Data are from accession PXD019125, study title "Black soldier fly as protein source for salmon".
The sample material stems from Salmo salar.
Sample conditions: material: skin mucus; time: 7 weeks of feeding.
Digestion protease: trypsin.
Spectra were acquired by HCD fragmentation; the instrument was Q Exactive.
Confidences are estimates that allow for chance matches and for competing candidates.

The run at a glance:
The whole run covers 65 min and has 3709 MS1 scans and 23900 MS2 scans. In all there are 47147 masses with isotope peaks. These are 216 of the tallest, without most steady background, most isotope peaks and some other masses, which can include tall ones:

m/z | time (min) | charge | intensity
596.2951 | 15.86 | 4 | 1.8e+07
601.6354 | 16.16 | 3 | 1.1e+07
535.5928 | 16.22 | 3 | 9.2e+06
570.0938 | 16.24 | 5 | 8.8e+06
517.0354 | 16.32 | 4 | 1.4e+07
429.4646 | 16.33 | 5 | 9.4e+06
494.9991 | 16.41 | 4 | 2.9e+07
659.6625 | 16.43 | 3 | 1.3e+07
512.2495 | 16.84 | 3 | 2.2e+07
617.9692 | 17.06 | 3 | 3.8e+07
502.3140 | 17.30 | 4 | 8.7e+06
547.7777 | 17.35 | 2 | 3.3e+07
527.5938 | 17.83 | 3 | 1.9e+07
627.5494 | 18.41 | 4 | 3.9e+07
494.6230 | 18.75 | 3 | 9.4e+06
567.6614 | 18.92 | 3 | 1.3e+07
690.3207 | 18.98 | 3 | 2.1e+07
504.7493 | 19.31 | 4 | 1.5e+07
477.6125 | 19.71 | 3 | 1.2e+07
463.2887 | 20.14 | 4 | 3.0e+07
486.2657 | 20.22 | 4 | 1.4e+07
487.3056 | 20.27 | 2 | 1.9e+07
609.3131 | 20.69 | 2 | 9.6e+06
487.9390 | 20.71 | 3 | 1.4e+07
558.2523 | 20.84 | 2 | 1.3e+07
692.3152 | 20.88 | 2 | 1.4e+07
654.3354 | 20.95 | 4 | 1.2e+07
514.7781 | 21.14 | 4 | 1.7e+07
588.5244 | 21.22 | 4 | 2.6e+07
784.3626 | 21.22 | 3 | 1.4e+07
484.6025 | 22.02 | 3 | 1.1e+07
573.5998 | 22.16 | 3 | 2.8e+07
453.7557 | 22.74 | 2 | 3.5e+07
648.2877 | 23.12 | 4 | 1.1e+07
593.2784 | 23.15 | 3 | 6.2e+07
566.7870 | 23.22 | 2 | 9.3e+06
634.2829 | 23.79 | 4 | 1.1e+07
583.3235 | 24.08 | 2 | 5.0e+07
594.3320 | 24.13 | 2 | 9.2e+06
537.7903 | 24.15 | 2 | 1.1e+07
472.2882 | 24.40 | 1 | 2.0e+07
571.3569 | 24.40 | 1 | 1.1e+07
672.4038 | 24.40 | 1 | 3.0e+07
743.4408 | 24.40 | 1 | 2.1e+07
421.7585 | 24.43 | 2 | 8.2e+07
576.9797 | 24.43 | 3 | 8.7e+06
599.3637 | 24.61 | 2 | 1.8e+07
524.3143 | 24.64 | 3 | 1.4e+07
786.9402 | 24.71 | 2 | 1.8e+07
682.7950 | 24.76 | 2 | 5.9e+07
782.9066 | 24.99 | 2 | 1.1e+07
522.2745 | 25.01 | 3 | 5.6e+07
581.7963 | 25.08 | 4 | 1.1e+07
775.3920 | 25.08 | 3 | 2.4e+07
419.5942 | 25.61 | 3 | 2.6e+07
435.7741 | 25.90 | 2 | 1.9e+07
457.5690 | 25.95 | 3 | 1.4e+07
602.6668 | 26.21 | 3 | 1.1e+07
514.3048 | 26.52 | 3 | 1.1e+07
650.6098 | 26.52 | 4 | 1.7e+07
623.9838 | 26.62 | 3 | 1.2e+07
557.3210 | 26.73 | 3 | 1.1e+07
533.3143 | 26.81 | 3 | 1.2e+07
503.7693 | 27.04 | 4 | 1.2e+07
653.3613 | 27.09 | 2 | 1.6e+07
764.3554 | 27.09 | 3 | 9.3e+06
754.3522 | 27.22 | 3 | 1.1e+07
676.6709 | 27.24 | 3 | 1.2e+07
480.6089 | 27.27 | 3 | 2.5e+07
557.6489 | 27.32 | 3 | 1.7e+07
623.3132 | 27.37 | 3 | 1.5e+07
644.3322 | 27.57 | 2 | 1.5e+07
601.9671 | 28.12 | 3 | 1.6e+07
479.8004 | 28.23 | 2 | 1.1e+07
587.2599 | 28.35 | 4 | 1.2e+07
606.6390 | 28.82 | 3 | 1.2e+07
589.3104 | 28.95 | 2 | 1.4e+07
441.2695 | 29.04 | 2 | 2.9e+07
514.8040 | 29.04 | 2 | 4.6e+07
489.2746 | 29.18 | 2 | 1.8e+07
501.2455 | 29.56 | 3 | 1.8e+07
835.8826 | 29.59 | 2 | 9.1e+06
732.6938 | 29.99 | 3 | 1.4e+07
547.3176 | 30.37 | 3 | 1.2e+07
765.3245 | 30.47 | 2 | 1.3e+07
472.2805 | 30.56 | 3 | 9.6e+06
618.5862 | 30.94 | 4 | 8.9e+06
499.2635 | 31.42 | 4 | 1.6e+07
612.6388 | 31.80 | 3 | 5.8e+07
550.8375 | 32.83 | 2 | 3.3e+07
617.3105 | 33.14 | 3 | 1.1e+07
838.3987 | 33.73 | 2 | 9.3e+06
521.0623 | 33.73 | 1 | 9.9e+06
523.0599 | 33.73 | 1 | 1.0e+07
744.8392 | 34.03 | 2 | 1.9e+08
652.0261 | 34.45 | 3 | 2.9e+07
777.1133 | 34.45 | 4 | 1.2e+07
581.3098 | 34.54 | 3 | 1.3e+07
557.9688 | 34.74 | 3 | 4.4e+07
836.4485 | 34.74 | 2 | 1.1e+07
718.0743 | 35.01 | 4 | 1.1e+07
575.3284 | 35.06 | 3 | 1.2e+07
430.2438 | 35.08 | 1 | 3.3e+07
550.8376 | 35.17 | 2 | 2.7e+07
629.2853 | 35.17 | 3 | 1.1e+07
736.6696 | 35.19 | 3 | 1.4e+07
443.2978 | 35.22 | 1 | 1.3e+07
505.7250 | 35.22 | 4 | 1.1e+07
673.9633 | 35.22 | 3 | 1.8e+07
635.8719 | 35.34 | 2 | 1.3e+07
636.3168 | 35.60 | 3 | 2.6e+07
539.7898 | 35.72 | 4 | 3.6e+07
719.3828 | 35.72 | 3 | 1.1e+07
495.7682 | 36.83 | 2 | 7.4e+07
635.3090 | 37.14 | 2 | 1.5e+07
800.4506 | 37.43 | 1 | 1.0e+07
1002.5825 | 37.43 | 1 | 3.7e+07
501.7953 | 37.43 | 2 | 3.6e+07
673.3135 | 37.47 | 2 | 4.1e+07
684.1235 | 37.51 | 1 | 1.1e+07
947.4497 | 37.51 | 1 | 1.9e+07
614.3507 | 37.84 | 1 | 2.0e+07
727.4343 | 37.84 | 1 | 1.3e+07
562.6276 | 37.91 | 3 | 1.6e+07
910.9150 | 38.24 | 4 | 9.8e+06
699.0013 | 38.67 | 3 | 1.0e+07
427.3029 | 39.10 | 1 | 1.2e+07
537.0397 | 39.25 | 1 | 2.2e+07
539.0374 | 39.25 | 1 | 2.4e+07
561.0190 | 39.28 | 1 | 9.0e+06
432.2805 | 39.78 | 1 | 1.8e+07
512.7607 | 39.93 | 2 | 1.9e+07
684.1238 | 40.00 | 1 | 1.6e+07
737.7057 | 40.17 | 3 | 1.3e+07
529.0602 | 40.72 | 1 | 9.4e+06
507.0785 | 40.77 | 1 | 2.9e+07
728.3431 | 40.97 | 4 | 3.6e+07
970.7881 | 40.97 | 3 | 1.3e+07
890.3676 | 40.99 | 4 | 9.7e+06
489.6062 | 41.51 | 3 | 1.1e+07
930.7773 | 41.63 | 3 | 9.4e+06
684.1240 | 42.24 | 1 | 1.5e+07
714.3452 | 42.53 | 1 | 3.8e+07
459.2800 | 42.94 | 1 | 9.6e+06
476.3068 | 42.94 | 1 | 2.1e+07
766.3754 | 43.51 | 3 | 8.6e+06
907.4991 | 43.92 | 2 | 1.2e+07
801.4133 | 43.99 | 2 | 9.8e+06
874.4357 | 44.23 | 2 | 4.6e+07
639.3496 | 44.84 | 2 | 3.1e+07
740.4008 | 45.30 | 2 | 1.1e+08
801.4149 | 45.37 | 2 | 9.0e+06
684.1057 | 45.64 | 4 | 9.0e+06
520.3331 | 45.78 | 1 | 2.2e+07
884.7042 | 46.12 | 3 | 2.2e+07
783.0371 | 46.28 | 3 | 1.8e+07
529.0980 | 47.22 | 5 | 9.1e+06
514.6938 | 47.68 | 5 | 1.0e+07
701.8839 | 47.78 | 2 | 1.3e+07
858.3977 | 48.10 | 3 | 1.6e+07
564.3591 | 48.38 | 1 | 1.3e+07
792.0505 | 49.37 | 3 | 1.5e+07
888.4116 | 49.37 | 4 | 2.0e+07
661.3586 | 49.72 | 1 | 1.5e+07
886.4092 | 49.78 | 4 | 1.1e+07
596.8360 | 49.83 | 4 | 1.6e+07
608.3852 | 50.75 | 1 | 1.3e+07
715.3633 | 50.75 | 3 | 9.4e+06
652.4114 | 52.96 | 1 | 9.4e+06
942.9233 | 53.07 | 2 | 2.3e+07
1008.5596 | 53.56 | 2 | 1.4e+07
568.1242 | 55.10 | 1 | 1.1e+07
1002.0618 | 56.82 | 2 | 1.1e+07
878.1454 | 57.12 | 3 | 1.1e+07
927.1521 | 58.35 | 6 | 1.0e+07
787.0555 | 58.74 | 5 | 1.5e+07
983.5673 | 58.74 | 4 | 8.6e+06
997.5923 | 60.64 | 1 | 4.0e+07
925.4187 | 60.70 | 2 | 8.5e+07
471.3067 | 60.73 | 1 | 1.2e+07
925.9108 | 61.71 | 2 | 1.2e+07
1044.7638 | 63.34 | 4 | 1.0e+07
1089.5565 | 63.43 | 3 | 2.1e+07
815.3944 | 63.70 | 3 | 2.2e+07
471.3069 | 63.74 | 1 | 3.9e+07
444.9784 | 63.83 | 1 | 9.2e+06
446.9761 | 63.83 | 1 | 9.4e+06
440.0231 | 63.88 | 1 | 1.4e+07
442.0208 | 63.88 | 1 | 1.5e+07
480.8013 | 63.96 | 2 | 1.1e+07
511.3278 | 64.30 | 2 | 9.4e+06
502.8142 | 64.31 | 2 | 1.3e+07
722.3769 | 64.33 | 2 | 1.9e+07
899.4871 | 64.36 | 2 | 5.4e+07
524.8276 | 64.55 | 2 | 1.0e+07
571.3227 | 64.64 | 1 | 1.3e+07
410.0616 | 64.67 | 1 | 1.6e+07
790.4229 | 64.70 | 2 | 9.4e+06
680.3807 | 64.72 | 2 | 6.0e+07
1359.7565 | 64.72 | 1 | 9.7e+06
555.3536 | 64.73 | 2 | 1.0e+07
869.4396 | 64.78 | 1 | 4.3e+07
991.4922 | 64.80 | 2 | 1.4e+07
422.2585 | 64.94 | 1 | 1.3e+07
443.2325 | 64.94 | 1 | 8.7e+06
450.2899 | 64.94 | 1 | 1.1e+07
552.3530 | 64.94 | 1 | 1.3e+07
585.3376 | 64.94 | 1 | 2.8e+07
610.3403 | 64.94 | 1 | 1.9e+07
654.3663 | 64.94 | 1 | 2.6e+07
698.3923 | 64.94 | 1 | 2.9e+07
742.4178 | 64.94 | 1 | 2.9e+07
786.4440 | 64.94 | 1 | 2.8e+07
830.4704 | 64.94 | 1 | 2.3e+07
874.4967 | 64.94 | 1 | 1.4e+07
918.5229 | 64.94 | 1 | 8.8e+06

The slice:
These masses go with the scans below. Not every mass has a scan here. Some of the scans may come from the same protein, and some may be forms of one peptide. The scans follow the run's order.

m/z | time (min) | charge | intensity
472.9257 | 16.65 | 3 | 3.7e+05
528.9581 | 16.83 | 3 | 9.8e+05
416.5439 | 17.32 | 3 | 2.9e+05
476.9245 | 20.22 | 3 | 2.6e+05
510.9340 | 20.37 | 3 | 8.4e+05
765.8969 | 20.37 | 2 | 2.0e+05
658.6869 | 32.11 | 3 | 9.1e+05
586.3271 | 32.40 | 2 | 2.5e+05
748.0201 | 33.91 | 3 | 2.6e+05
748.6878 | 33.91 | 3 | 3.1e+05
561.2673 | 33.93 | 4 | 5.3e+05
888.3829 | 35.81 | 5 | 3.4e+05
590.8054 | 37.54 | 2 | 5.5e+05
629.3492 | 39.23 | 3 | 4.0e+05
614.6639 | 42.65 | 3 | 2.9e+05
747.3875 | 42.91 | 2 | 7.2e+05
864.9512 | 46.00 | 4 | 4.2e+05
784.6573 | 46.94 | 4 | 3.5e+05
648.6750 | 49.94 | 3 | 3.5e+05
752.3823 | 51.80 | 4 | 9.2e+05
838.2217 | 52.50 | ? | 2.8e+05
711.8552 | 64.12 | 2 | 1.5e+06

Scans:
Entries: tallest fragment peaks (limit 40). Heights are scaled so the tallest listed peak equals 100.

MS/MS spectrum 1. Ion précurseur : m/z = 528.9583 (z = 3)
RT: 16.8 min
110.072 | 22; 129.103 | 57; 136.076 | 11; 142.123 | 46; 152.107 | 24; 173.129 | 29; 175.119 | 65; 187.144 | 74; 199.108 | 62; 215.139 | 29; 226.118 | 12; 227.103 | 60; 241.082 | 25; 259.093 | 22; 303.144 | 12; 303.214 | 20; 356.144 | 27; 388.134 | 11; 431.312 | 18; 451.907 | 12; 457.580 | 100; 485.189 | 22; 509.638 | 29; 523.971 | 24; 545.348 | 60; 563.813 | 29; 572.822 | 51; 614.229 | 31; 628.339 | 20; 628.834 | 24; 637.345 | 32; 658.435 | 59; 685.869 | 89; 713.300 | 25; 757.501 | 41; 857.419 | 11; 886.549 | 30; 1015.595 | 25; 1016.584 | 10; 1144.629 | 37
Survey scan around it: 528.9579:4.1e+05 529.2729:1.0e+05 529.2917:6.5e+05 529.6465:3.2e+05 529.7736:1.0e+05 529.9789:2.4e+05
Ions assigned: 175.119 [y1]; 303.214 [y2]; 431.312 [y3]; 545.348 [y4]; 658.435 [y5]; 757.501 [y6]; 886.549 [y7]; 1015.595 [y8]; 1144.629 [y9]; 572.822 [y9^2+]; 637.345 [y10^2+]; 685.869 [y11^2+]; 457.580 [y11^3+]; 215.139 [b2]; 563.813 [y9-H2O^2+]; 628.339 [y10-H2O^2+]; 628.834 [y10-NH3^2+]; 187.144 [a2]; 199.108 [internal TP]; 227.103 [internal PE]; 241.082 [internal EE-H2O]; 259.093 [internal EE]; 356.144 [internal PEE]; 388.134 [internal EEE]; 485.189 [internal PEEE]; 614.229 [internal PEEEE]; 713.300 [internal PEEEEV]
Leading candidate: LTPEEEEVINKKR (99%)

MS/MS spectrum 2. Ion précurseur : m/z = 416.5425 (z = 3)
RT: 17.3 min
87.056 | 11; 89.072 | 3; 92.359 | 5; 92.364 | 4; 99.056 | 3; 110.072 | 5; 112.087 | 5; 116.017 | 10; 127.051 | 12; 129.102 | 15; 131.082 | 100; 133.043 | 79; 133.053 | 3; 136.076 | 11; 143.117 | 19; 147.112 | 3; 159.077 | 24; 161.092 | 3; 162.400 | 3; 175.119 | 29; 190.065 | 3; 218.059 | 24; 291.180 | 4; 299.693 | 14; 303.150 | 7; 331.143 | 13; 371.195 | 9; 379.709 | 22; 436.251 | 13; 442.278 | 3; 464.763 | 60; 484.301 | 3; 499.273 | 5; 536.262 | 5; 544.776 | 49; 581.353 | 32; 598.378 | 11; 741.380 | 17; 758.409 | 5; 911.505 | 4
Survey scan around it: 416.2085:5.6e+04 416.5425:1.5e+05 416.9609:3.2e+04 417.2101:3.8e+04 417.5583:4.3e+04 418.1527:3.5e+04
Ions assigned: 175.119 [y1]; 598.378 [y5]; 299.693 [y5^2+]; 758.409 [y6]; 379.709 [y6^2+]; 436.251 [y7^2+]; 464.763 [y8^2+]; 544.776 [y9^2+]; 159.077 [b2]; 484.301 [y4-NH3]; 581.353 [y5-NH3]; 291.180 [y5-NH3^2+]; 741.380 [y6-NH3]; 371.195 [y6-NH3^2+]; 536.262 [y9-NH3^2+]; 131.082 [a2]; 190.065 [internal C[+57.0215]G-CO]; 218.059 [internal C[+57.0215]G]; 331.143 [internal C[+57.0215]GI]; 112.087 [imm. R-NH3]; 133.043 [imm. C(cam)]
Leading candidate: SAC[+57.0215]GIC[+57.0215]PGRLR isolated at M+1 (99%)

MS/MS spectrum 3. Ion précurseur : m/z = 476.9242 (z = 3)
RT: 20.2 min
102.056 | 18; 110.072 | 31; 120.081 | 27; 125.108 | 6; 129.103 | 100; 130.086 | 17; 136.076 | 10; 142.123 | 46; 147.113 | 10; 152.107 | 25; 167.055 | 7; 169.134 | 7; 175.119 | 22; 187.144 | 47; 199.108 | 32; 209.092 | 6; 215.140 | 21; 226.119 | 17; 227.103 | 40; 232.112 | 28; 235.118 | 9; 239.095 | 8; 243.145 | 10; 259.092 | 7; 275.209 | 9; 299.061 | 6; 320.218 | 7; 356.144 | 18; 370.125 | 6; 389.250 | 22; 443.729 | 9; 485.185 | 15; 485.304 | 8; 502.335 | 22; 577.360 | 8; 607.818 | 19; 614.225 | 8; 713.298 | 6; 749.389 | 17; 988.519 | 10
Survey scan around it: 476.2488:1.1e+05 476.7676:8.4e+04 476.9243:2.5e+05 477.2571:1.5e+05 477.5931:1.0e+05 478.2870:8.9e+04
Compared with scan 1, the neutral mass is about 156.10 Da lighter. Shared peaks include that scan's b2. Shifted by that mass: that scan's y2 to 147.113 (y1 here), y3 to 275.209 (y2 here), y4 to 389.250 (y3 here), y5 to 502.335 (y4 here), y9 to 988.519 (y8 here).
Ions assigned: 147.113 [y1]; 275.209 [y2]; 389.250 [y3]; 502.335 [y4]; 988.519 [y8]; 607.818 [y10^2+]; 215.140 [b2]; 129.103 [y1-H2O]; 130.086 [y1-NH3]; 485.304 [y4-NH3]; 187.144 [a2]; 356.144 [internal PEE]; 485.185 [internal PEEE]; 713.298 [internal PEEEEV]; 102.056 [imm. E]
Leading candidate: LTPEEEEVINKK (99%)

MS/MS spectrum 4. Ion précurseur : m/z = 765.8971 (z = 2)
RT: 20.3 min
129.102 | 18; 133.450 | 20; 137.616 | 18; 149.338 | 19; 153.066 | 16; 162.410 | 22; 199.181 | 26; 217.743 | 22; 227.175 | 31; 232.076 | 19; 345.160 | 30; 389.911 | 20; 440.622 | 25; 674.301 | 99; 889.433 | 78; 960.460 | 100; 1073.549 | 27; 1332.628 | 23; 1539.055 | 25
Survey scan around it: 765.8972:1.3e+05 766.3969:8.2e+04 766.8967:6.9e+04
Ions assigned: 674.301 [y6]; 889.433 [y8]; 960.460 [y9]; 1073.549 [y10]; 227.175 [b2]; 199.181 [a2]; 232.076 [internal AC[+57.0215]]; 345.160 [internal LAC[+57.0215]]
Leading candidate: LLAC[+57.0215]IASKPGQC[+57.0215]GR (90%)

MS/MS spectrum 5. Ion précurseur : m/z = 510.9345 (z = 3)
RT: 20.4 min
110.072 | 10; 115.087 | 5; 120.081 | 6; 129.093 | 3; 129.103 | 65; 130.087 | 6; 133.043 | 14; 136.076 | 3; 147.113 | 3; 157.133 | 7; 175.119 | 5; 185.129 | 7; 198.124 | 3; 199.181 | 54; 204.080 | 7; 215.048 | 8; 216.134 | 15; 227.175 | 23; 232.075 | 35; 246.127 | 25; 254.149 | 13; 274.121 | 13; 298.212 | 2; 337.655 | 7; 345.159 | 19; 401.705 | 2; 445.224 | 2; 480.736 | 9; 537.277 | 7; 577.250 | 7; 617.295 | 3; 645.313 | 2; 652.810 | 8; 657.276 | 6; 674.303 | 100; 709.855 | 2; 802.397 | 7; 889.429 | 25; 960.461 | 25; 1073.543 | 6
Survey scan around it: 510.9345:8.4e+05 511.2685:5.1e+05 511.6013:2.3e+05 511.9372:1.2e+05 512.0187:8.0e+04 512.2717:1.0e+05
Same neutral mass as scan 4, in a different charge state and at about the same time. Recurring here: scan 4's b2, y6, y8, y9 and y10.
Ions assigned: 175.119 [y1]; 577.250 [y5]; 674.303 [y6]; 337.655 [y6^2+]; 802.397 [y7]; 401.705 [y7^2+]; 889.429 [y8]; 445.224 [y8^2+]; 960.461 [y9]; 480.736 [y9^2+]; 1073.543 [y10]; 537.277 [y10^2+]; 617.295 [y11^2+]; 652.810 [y12^2+]; 227.175 [b2]; 298.212 [b3]; 657.276 [y6-NH3]; 199.181 [a2]; 157.133 [internal LA-CO]; 185.129 [internal LA]; 198.124 [internal SK-H2O]; 204.080 [internal AC[+57.0215]-CO]; 216.134 [internal SK]; 232.075 [internal AC[+57.0215]]; 246.127 [internal C[+57.0215]I-CO]; 274.121 [internal C[+57.0215]I]; 345.159 [internal LAC[+57.0215]]; 133.043 [imm. C(cam)]
Leading candidate: LLAC[+57.0215]IASKPGQC[+57.0215]GR (99%)

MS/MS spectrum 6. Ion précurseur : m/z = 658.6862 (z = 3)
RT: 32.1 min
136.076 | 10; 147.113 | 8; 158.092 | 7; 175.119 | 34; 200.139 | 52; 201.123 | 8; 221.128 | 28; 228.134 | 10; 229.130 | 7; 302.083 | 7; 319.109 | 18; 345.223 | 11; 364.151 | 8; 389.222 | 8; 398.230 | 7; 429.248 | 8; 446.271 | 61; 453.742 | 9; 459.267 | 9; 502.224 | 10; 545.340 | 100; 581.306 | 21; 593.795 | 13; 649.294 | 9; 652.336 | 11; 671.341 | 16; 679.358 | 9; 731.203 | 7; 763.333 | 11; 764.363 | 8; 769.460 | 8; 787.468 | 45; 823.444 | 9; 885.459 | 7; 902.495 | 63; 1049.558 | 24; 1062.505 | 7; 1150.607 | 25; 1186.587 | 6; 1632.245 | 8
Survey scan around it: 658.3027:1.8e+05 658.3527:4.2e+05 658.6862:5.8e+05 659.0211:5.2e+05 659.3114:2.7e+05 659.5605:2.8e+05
Ions assigned: 175.119 [y1]; 345.223 [y3]; 446.271 [y4]; 545.340 [y5]; 787.468 [y7]; 902.495 [y8]; 1049.558 [y9]; 1150.607 [y10]; 228.134 [b2]; 823.444 [b8]; 1186.587 [b11]; 593.795 [b11^2+]; 158.092 [y1-NH3]; 229.130 [y2-NH3]; 429.248 [y4-NH3]; 769.460 [y7-H2O]; 885.459 [y8-NH3]; 453.742 [b9-H2O^2+]; 200.139 [a2]; 201.123 [internal VT]; 364.151 [internal TFD]
Leading candidate: NIKHSGSVTFDEIVTVAR isolated at M+1 (99%)

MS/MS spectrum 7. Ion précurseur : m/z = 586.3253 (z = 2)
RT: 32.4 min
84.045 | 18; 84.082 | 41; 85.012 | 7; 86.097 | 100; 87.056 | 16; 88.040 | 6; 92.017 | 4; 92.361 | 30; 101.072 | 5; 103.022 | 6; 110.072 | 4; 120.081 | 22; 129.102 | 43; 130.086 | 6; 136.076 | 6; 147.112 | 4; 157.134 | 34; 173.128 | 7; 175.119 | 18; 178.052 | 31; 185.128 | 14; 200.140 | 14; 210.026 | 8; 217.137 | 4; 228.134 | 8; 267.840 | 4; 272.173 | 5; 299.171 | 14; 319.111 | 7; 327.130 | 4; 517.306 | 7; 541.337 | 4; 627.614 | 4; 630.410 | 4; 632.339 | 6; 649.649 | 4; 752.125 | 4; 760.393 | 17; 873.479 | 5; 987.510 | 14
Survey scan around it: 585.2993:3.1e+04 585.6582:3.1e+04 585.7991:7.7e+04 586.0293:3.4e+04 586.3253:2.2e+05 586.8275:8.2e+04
Ions assigned: 175.119 [y1]; 517.306 [y4]; 632.339 [y5]; 760.393 [y6]; 873.479 [y7]; 185.128 [b2]; 299.171 [b3]; 157.134 [a2]; 200.140 [internal LN-CO]; 228.134 [internal LN]; 84.045 [imm. Q-NH3]; 86.097 [imm. L/I]; 87.056 [imm. N]; 88.040 [imm. D]; 101.072 [imm. Q]
Leading candidate: ALNLQDTLQR (95%)

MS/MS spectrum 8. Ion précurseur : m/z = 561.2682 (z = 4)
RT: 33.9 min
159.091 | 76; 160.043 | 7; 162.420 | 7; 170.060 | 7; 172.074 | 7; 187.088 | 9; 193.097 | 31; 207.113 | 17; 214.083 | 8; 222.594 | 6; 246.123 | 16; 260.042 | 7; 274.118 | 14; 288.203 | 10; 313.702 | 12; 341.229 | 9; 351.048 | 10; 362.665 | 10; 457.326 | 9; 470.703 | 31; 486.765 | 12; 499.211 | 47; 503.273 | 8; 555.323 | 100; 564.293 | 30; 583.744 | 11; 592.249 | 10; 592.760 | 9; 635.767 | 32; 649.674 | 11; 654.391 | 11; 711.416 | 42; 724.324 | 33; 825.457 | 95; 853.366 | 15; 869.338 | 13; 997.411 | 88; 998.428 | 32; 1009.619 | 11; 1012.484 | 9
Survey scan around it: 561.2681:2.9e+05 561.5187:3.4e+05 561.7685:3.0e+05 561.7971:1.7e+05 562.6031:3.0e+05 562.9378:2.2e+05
Ions assigned: 564.293 [y4]; 724.324 [y5]; 362.665 [y5^2+]; 853.366 [y6]; 470.703 [y7^2+]; 997.411 [y8]; 499.211 [y8^2+]; 592.249 [y9^2+]; 635.767 [y10^2+]; 341.229 [b3]; 555.323 [b5]; 654.391 [b6]; 711.416 [b7]; 825.457 [b8]; 486.765 [b9^2+]; 583.744 [y9-NH3^2+]; 246.123 [internal SW-CO]; 274.118 [internal SW]; 159.091 [imm. W]
Leading candidate: ALRVDVGNFSWGSEC[+57.0215]C[+57.0215]TRK (99%)

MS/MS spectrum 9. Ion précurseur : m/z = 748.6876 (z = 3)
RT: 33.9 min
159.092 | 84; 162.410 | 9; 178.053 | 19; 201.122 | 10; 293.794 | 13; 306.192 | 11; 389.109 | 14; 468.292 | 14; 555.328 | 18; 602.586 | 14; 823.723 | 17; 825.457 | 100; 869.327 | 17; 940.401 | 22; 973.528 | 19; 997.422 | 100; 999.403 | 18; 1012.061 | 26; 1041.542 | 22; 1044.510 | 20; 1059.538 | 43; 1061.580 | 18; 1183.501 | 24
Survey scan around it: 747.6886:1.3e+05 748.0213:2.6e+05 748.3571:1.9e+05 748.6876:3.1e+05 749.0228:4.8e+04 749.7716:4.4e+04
Ions assigned: 940.401 [y7]; 997.422 [y8]; 1183.501 [y9]; 555.328 [b5]; 825.457 [b8]; 1041.542 [b10-H2O]; 159.092 [imm. W]
Leading candidate: ALRVDVGNFSWGSEC[+57.0215]C[+57.0215]TRK isolated at M+2 (90%)

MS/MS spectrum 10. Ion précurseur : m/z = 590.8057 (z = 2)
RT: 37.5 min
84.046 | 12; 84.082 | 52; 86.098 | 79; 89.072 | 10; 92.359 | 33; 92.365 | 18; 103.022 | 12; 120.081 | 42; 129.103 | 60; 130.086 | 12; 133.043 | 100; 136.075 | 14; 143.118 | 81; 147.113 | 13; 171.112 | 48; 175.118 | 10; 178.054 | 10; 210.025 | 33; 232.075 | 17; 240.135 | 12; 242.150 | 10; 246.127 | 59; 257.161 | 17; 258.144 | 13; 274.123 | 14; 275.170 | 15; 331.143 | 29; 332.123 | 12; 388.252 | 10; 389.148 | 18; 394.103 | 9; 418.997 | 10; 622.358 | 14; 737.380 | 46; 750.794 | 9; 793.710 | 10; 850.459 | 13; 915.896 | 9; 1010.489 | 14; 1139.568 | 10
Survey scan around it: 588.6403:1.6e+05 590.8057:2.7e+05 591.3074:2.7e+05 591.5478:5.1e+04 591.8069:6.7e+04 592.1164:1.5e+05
Ions assigned: 147.113 [y1]; 275.170 [y2]; 388.252 [y3]; 622.358 [y5]; 737.380 [y6]; 850.459 [y7]; 1010.489 [y8]; 171.112 [b2]; 331.143 [b3]; 129.103 [y1-H2O]; 130.086 [y1-NH3]; 257.161 [y2-H2O]; 258.144 [y2-NH3]; 143.118 [a2]; 232.075 [internal AC[+57.0215]]; 242.150 [internal LQ]; 246.127 [internal C[+57.0215]L-CO]; 274.123 [internal C[+57.0215]L]; 389.148 [internal C[+57.0215]LD]; 84.082 [imm. K-NH3]; 86.098 [imm. L/I]; 120.081 [imm. F]; 133.043 [imm. C(cam)]
Leading candidate: VAC[+57.0215]LDFSLQK (99%)

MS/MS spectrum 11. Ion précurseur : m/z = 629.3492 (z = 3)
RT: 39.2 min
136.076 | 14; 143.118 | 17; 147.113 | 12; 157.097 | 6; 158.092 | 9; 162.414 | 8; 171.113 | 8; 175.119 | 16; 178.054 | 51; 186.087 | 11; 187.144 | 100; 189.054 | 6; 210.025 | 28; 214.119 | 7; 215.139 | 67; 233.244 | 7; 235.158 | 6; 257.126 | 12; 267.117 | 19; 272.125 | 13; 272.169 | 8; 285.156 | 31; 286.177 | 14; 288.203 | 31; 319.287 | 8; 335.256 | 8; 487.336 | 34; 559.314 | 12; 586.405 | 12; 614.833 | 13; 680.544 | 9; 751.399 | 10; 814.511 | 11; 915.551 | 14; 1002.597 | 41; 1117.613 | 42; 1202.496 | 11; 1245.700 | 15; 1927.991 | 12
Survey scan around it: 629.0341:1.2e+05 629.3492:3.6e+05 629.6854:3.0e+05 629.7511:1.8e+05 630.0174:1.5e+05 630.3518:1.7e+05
Ions assigned: 175.119 [y1]; 288.203 [y2]; 487.336 [y4]; 586.405 [y5]; 814.511 [y7]; 915.551 [y8]; 1002.597 [y9]; 1117.613 [y10]; 559.314 [y10^2+]; 751.399 [y14^2+]; 215.139 [b2]; 286.177 [b3]; 158.092 [y1-NH3]; 614.833 [y11-NH3^2+]; 187.144 [a2]; 143.118 [internal AV-CO]; 171.113 [internal AV]; 186.087 [internal NA]; 214.119 [internal VN]; 257.126 [internal NAA]; 285.156 [internal AVN]
Leading candidate: TLAVNAAQDSTDLVAKLR (99%)

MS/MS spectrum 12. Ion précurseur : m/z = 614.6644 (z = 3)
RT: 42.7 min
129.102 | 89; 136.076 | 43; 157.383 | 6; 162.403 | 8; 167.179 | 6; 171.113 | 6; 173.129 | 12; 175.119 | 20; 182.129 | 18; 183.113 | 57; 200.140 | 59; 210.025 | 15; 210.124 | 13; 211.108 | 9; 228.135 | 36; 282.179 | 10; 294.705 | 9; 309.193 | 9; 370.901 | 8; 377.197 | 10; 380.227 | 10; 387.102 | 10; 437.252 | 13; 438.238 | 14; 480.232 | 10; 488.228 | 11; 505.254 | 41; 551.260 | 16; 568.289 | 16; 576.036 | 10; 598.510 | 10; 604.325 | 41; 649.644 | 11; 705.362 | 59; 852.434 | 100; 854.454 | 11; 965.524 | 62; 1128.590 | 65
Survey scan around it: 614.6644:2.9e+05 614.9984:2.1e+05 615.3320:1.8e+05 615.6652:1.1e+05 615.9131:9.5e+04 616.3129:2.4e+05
Ions assigned: 175.119 [y1]; 377.197 [y3]; 505.254 [y4]; 604.325 [y5]; 852.434 [y7]; 965.524 [y8]; 1128.590 [y9]; 228.135 [b2]; 488.228 [y4-NH3]; 210.124 [b2-H2O]; 211.108 [b2-NH3]; 309.193 [b3-H2O]; 380.227 [b4-H2O]; 437.252 [b5-H2O]; 438.238 [b5-NH3]; 568.289 [b6-H2O]; 200.140 [a2]; 171.113 [internal VA]; 480.232 [internal GMKY]; 136.076 [imm. Y]
Leading candidate: QVVAGMKYIFTVQMAR (99%)

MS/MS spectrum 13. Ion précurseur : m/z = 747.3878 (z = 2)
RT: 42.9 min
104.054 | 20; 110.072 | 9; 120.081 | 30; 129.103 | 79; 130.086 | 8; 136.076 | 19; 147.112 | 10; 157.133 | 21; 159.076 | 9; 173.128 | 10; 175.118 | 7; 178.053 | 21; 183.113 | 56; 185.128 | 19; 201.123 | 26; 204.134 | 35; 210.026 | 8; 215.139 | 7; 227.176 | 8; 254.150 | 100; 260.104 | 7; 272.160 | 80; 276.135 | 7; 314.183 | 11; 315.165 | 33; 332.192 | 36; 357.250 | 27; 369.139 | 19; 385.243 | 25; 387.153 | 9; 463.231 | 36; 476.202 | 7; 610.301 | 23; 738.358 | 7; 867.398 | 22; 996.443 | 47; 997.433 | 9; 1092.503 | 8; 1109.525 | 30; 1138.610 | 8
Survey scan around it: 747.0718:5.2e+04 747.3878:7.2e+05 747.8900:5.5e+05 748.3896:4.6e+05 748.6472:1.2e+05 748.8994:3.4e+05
Ions assigned: 147.112 [y1]; 204.134 [y2]; 332.192 [y3]; 463.231 [y4]; 610.301 [y5]; 738.358 [y6]; 867.398 [y7]; 996.443 [y8]; 1109.525 [y9]; 201.123 [b2]; 272.160 [b3]; 385.243 [b4]; 129.103 [y1-H2O]; 130.086 [y1-NH3]; 314.183 [y3-H2O]; 315.165 [y3-NH3]; 1092.503 [y9-NH3]; 183.113 [b2-H2O]; 254.150 [b3-H2O]; 173.128 [a2]; 357.250 [a4]; 157.133 [internal AL-CO]; 159.076 [internal SA]; 185.128 [internal AL]; 227.176 [internal LL]; 260.104 [internal MQ]; 276.135 [internal QF]; 104.054 [imm. M]; 120.081 [imm. F]
Leading candidate: ISALLEEQFMQGK (99%)

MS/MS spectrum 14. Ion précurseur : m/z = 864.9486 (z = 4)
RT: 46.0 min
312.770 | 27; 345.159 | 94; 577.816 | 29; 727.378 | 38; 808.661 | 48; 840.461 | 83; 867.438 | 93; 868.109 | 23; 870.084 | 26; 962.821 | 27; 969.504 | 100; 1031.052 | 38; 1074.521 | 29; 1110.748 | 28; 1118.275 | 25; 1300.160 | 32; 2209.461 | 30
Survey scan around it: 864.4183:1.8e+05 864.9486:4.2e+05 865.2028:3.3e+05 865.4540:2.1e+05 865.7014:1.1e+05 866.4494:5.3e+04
Ions assigned: 727.378 [y5]; 840.461 [y6]; 969.504 [y7]; 577.816 [y9^2+]; 1300.160 [y22^2+]; 345.159 [internal LAC[+57.0215]]
Leading candidate: LLAC[+57.0215]IASKPGQC[+57.0215]GRVDGYILEGKELEFYLR isolated at M+1 (60%)

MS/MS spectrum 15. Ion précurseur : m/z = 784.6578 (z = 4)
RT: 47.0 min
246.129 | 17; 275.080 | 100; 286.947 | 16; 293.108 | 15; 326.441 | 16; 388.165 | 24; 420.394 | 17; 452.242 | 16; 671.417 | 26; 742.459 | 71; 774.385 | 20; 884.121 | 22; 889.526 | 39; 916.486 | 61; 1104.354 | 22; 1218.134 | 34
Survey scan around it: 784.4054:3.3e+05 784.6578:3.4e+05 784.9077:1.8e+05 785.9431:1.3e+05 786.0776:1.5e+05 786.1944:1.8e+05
Ions assigned: 671.417 [y6]; 742.459 [y7]; 889.526 [y8]; 1218.134 [y20^2+]; 275.080 [b2]; 388.165 [b3]
Leading candidate: NC[+57.0215]IVLVDSLPYRQWYEAHFATPLGRK isolated at M+2 (60%)

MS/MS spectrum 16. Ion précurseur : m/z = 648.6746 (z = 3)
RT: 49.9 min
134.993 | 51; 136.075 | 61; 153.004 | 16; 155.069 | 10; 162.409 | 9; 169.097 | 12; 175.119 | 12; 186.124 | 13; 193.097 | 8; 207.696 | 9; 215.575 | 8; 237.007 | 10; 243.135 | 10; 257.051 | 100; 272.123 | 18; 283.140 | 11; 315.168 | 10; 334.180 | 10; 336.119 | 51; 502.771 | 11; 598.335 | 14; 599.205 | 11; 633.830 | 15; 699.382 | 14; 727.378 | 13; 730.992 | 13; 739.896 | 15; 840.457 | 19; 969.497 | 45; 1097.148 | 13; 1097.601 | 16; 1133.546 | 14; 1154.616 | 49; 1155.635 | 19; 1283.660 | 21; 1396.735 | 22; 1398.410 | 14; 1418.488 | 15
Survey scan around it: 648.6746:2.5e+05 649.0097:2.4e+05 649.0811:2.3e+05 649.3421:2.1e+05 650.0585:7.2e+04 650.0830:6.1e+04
Ions assigned: 175.119 [y1]; 598.335 [y4]; 727.378 [y5]; 840.457 [y6]; 969.497 [y7]; 1097.601 [y8]; 1154.616 [y9]; 1283.660 [y10]; 1396.735 [y11]; 272.123 [b3]; 633.830 [y10-NH3^2+]; 315.168 [internal EGK]; 336.119 [internal DGY]; 136.075 [imm. Y]
Leading candidate: VDGYILEGKELEFYLR (99%)

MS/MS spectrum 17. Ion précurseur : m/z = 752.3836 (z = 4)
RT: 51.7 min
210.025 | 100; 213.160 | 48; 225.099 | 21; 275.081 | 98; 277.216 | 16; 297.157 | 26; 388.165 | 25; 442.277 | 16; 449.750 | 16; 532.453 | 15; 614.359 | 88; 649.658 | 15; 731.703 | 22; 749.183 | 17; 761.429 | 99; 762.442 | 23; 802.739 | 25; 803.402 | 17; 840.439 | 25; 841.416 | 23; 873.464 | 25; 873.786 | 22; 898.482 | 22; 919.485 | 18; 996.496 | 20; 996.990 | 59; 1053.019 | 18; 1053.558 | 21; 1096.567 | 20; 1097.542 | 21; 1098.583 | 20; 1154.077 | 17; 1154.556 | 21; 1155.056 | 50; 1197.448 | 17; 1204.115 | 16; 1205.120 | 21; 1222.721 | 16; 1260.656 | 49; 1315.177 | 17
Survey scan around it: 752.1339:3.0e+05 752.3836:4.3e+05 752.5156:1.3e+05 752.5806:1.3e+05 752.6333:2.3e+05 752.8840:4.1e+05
Ions assigned: 442.277 [y4]; 614.359 [y6]; 761.429 [y7]; 898.482 [y8]; 449.750 [y8^2+]; 1098.583 [y10]; 996.496 [y16^2+]; 1053.019 [y17^2+]; 1096.567 [y18^2+]; 1154.077 [y19^2+]; 802.739 [y20^3+]; 840.439 [y21^3+]; 873.464 [y22^3+]; 275.081 [b2]; 388.165 [b3]; 213.160 [internal IV]; 996.990 [y16^2+ isotope]
Leading candidate: NC[+57.0215]IVLVDSLPYRQWYEAHFATPLGR isolated at M+1 (98%)

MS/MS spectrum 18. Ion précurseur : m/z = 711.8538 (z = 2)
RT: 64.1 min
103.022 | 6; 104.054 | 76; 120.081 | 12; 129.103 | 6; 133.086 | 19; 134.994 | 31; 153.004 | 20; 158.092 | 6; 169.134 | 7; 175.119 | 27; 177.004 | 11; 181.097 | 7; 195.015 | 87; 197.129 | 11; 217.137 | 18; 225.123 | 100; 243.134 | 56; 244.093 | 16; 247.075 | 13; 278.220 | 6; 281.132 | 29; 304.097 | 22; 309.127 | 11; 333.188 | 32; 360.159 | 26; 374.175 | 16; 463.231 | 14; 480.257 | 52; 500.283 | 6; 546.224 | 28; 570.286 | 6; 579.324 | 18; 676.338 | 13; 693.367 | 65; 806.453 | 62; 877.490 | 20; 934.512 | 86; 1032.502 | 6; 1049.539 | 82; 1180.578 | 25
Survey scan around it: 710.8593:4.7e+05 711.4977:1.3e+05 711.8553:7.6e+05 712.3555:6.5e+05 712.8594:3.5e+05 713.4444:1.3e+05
Ions assigned: 175.119 [y1]; 333.188 [y3]; 480.257 [y4]; 579.324 [y5]; 693.367 [y6]; 806.453 [y7]; 877.490 [y8]; 934.512 [y9]; 1049.539 [y10]; 1180.578 [y11]; 243.134 [b2]; 374.175 [b3]; 546.224 [b5]; 158.092 [y1-NH3]; 463.231 [y4-NH3]; 676.338 [y6-NH3]; 225.123 [b2-H2O]; 244.093 [internal DGA]; 247.075 [internal MD]; 304.097 [internal MDG]; 360.159 [internal LMD]; 104.054 [imm. M]; 120.081 [imm. F]
Leading candidate: [+42.0106]-SLMDGALNVFGTR (99%)

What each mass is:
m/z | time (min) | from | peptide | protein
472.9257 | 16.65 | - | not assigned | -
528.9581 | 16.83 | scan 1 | LTPEEEEVINKKR | 40S ribosomal protein S8 (A0A1S3QSP3)
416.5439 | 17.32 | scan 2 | SAC[+57.0215]GIC[+57.0215]PGRLR isolated at M+1 | RL34
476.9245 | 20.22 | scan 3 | LTPEEEEVINKK | 40S ribosomal protein S8 (A0A1S3QSP3)
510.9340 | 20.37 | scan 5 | LLAC[+57.0215]IASKPGQC[+57.0215]GR | 40S ribosomal protein S8 (A0A1S3QSP3)
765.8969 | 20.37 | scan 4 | LLAC[+57.0215]IASKPGQC[+57.0215]GR | 40S ribosomal protein S8 (A0A1S3QSP3)
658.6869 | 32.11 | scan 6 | NIKHSGSVTFDEIVTVAR isolated at M+1 | rpl12
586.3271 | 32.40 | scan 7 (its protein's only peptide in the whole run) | ALNLQDTLQR | dffa (rests on one peptide)
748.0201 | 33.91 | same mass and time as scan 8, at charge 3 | ALRVDVGNFSWGSEC[+57.0215]C[+57.0215]TRK | 40S ribosomal protein S8 (A0A1S3QSP3)
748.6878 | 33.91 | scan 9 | ALRVDVGNFSWGSEC[+57.0215]C[+57.0215]TRK isolated at M+2 | 40S ribosomal protein S8 (A0A1S3QSP3)
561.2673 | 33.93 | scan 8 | ALRVDVGNFSWGSEC[+57.0215]C[+57.0215]TRK | 40S ribosomal protein S8 (A0A1S3QSP3)
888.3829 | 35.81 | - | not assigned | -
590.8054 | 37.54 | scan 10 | VAC[+57.0215]LDFSLQK | TCPA
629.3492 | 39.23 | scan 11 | TLAVNAAQDSTDLVAKLR | TCPA
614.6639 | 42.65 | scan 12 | QVVAGMKYIFTVQMAR | CYT
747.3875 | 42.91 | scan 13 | ISALLEEQFMQGK | 40S ribosomal protein S8 (A0A1S3QSP3)
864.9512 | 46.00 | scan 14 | LLAC[+57.0215]IASKPGQC[+57.0215]GRVDGYILEGKELEFYLR isolated at M+1 (uncertain) | a variant or close relative of 40S ribosomal protein S8 (A0A1S3QSP3), if the peptide is right
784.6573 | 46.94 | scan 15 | NC[+57.0215]IVLVDSLPYRQWYEAHFATPLGRK isolated at M+2 (uncertain) | 40S ribosomal protein S8 (A0A1S3QSP3), if the peptide is right
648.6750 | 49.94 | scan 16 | VDGYILEGKELEFYLR | a variant or close relative of 40S ribosomal protein S8 (A0A1S3QSP3)
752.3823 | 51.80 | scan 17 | NC[+57.0215]IVLVDSLPYRQWYEAHFATPLGR isolated at M+1 | 40S ribosomal protein S8 (A0A1S3QSP3)
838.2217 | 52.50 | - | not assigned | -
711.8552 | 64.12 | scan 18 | [+42.0106]-SLMDGALNVFGTR | TCPA

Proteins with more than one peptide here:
- Scans 1, 3, 4, 5, 8, 9, 13, 16 and 17: 7 peptides of 40S ribosomal protein S8 (LOC106596289, A0A1S3QSP3) or of its close relatives. Scans 14 and 15 may belong here too.
- Scans 10, 11 and 18: 3 peptides of T-complex protein 1 subunit alpha (TCPA, C0HA30). These scans cover residues 2-14, 237-246 and 454-471 of its 558 residues.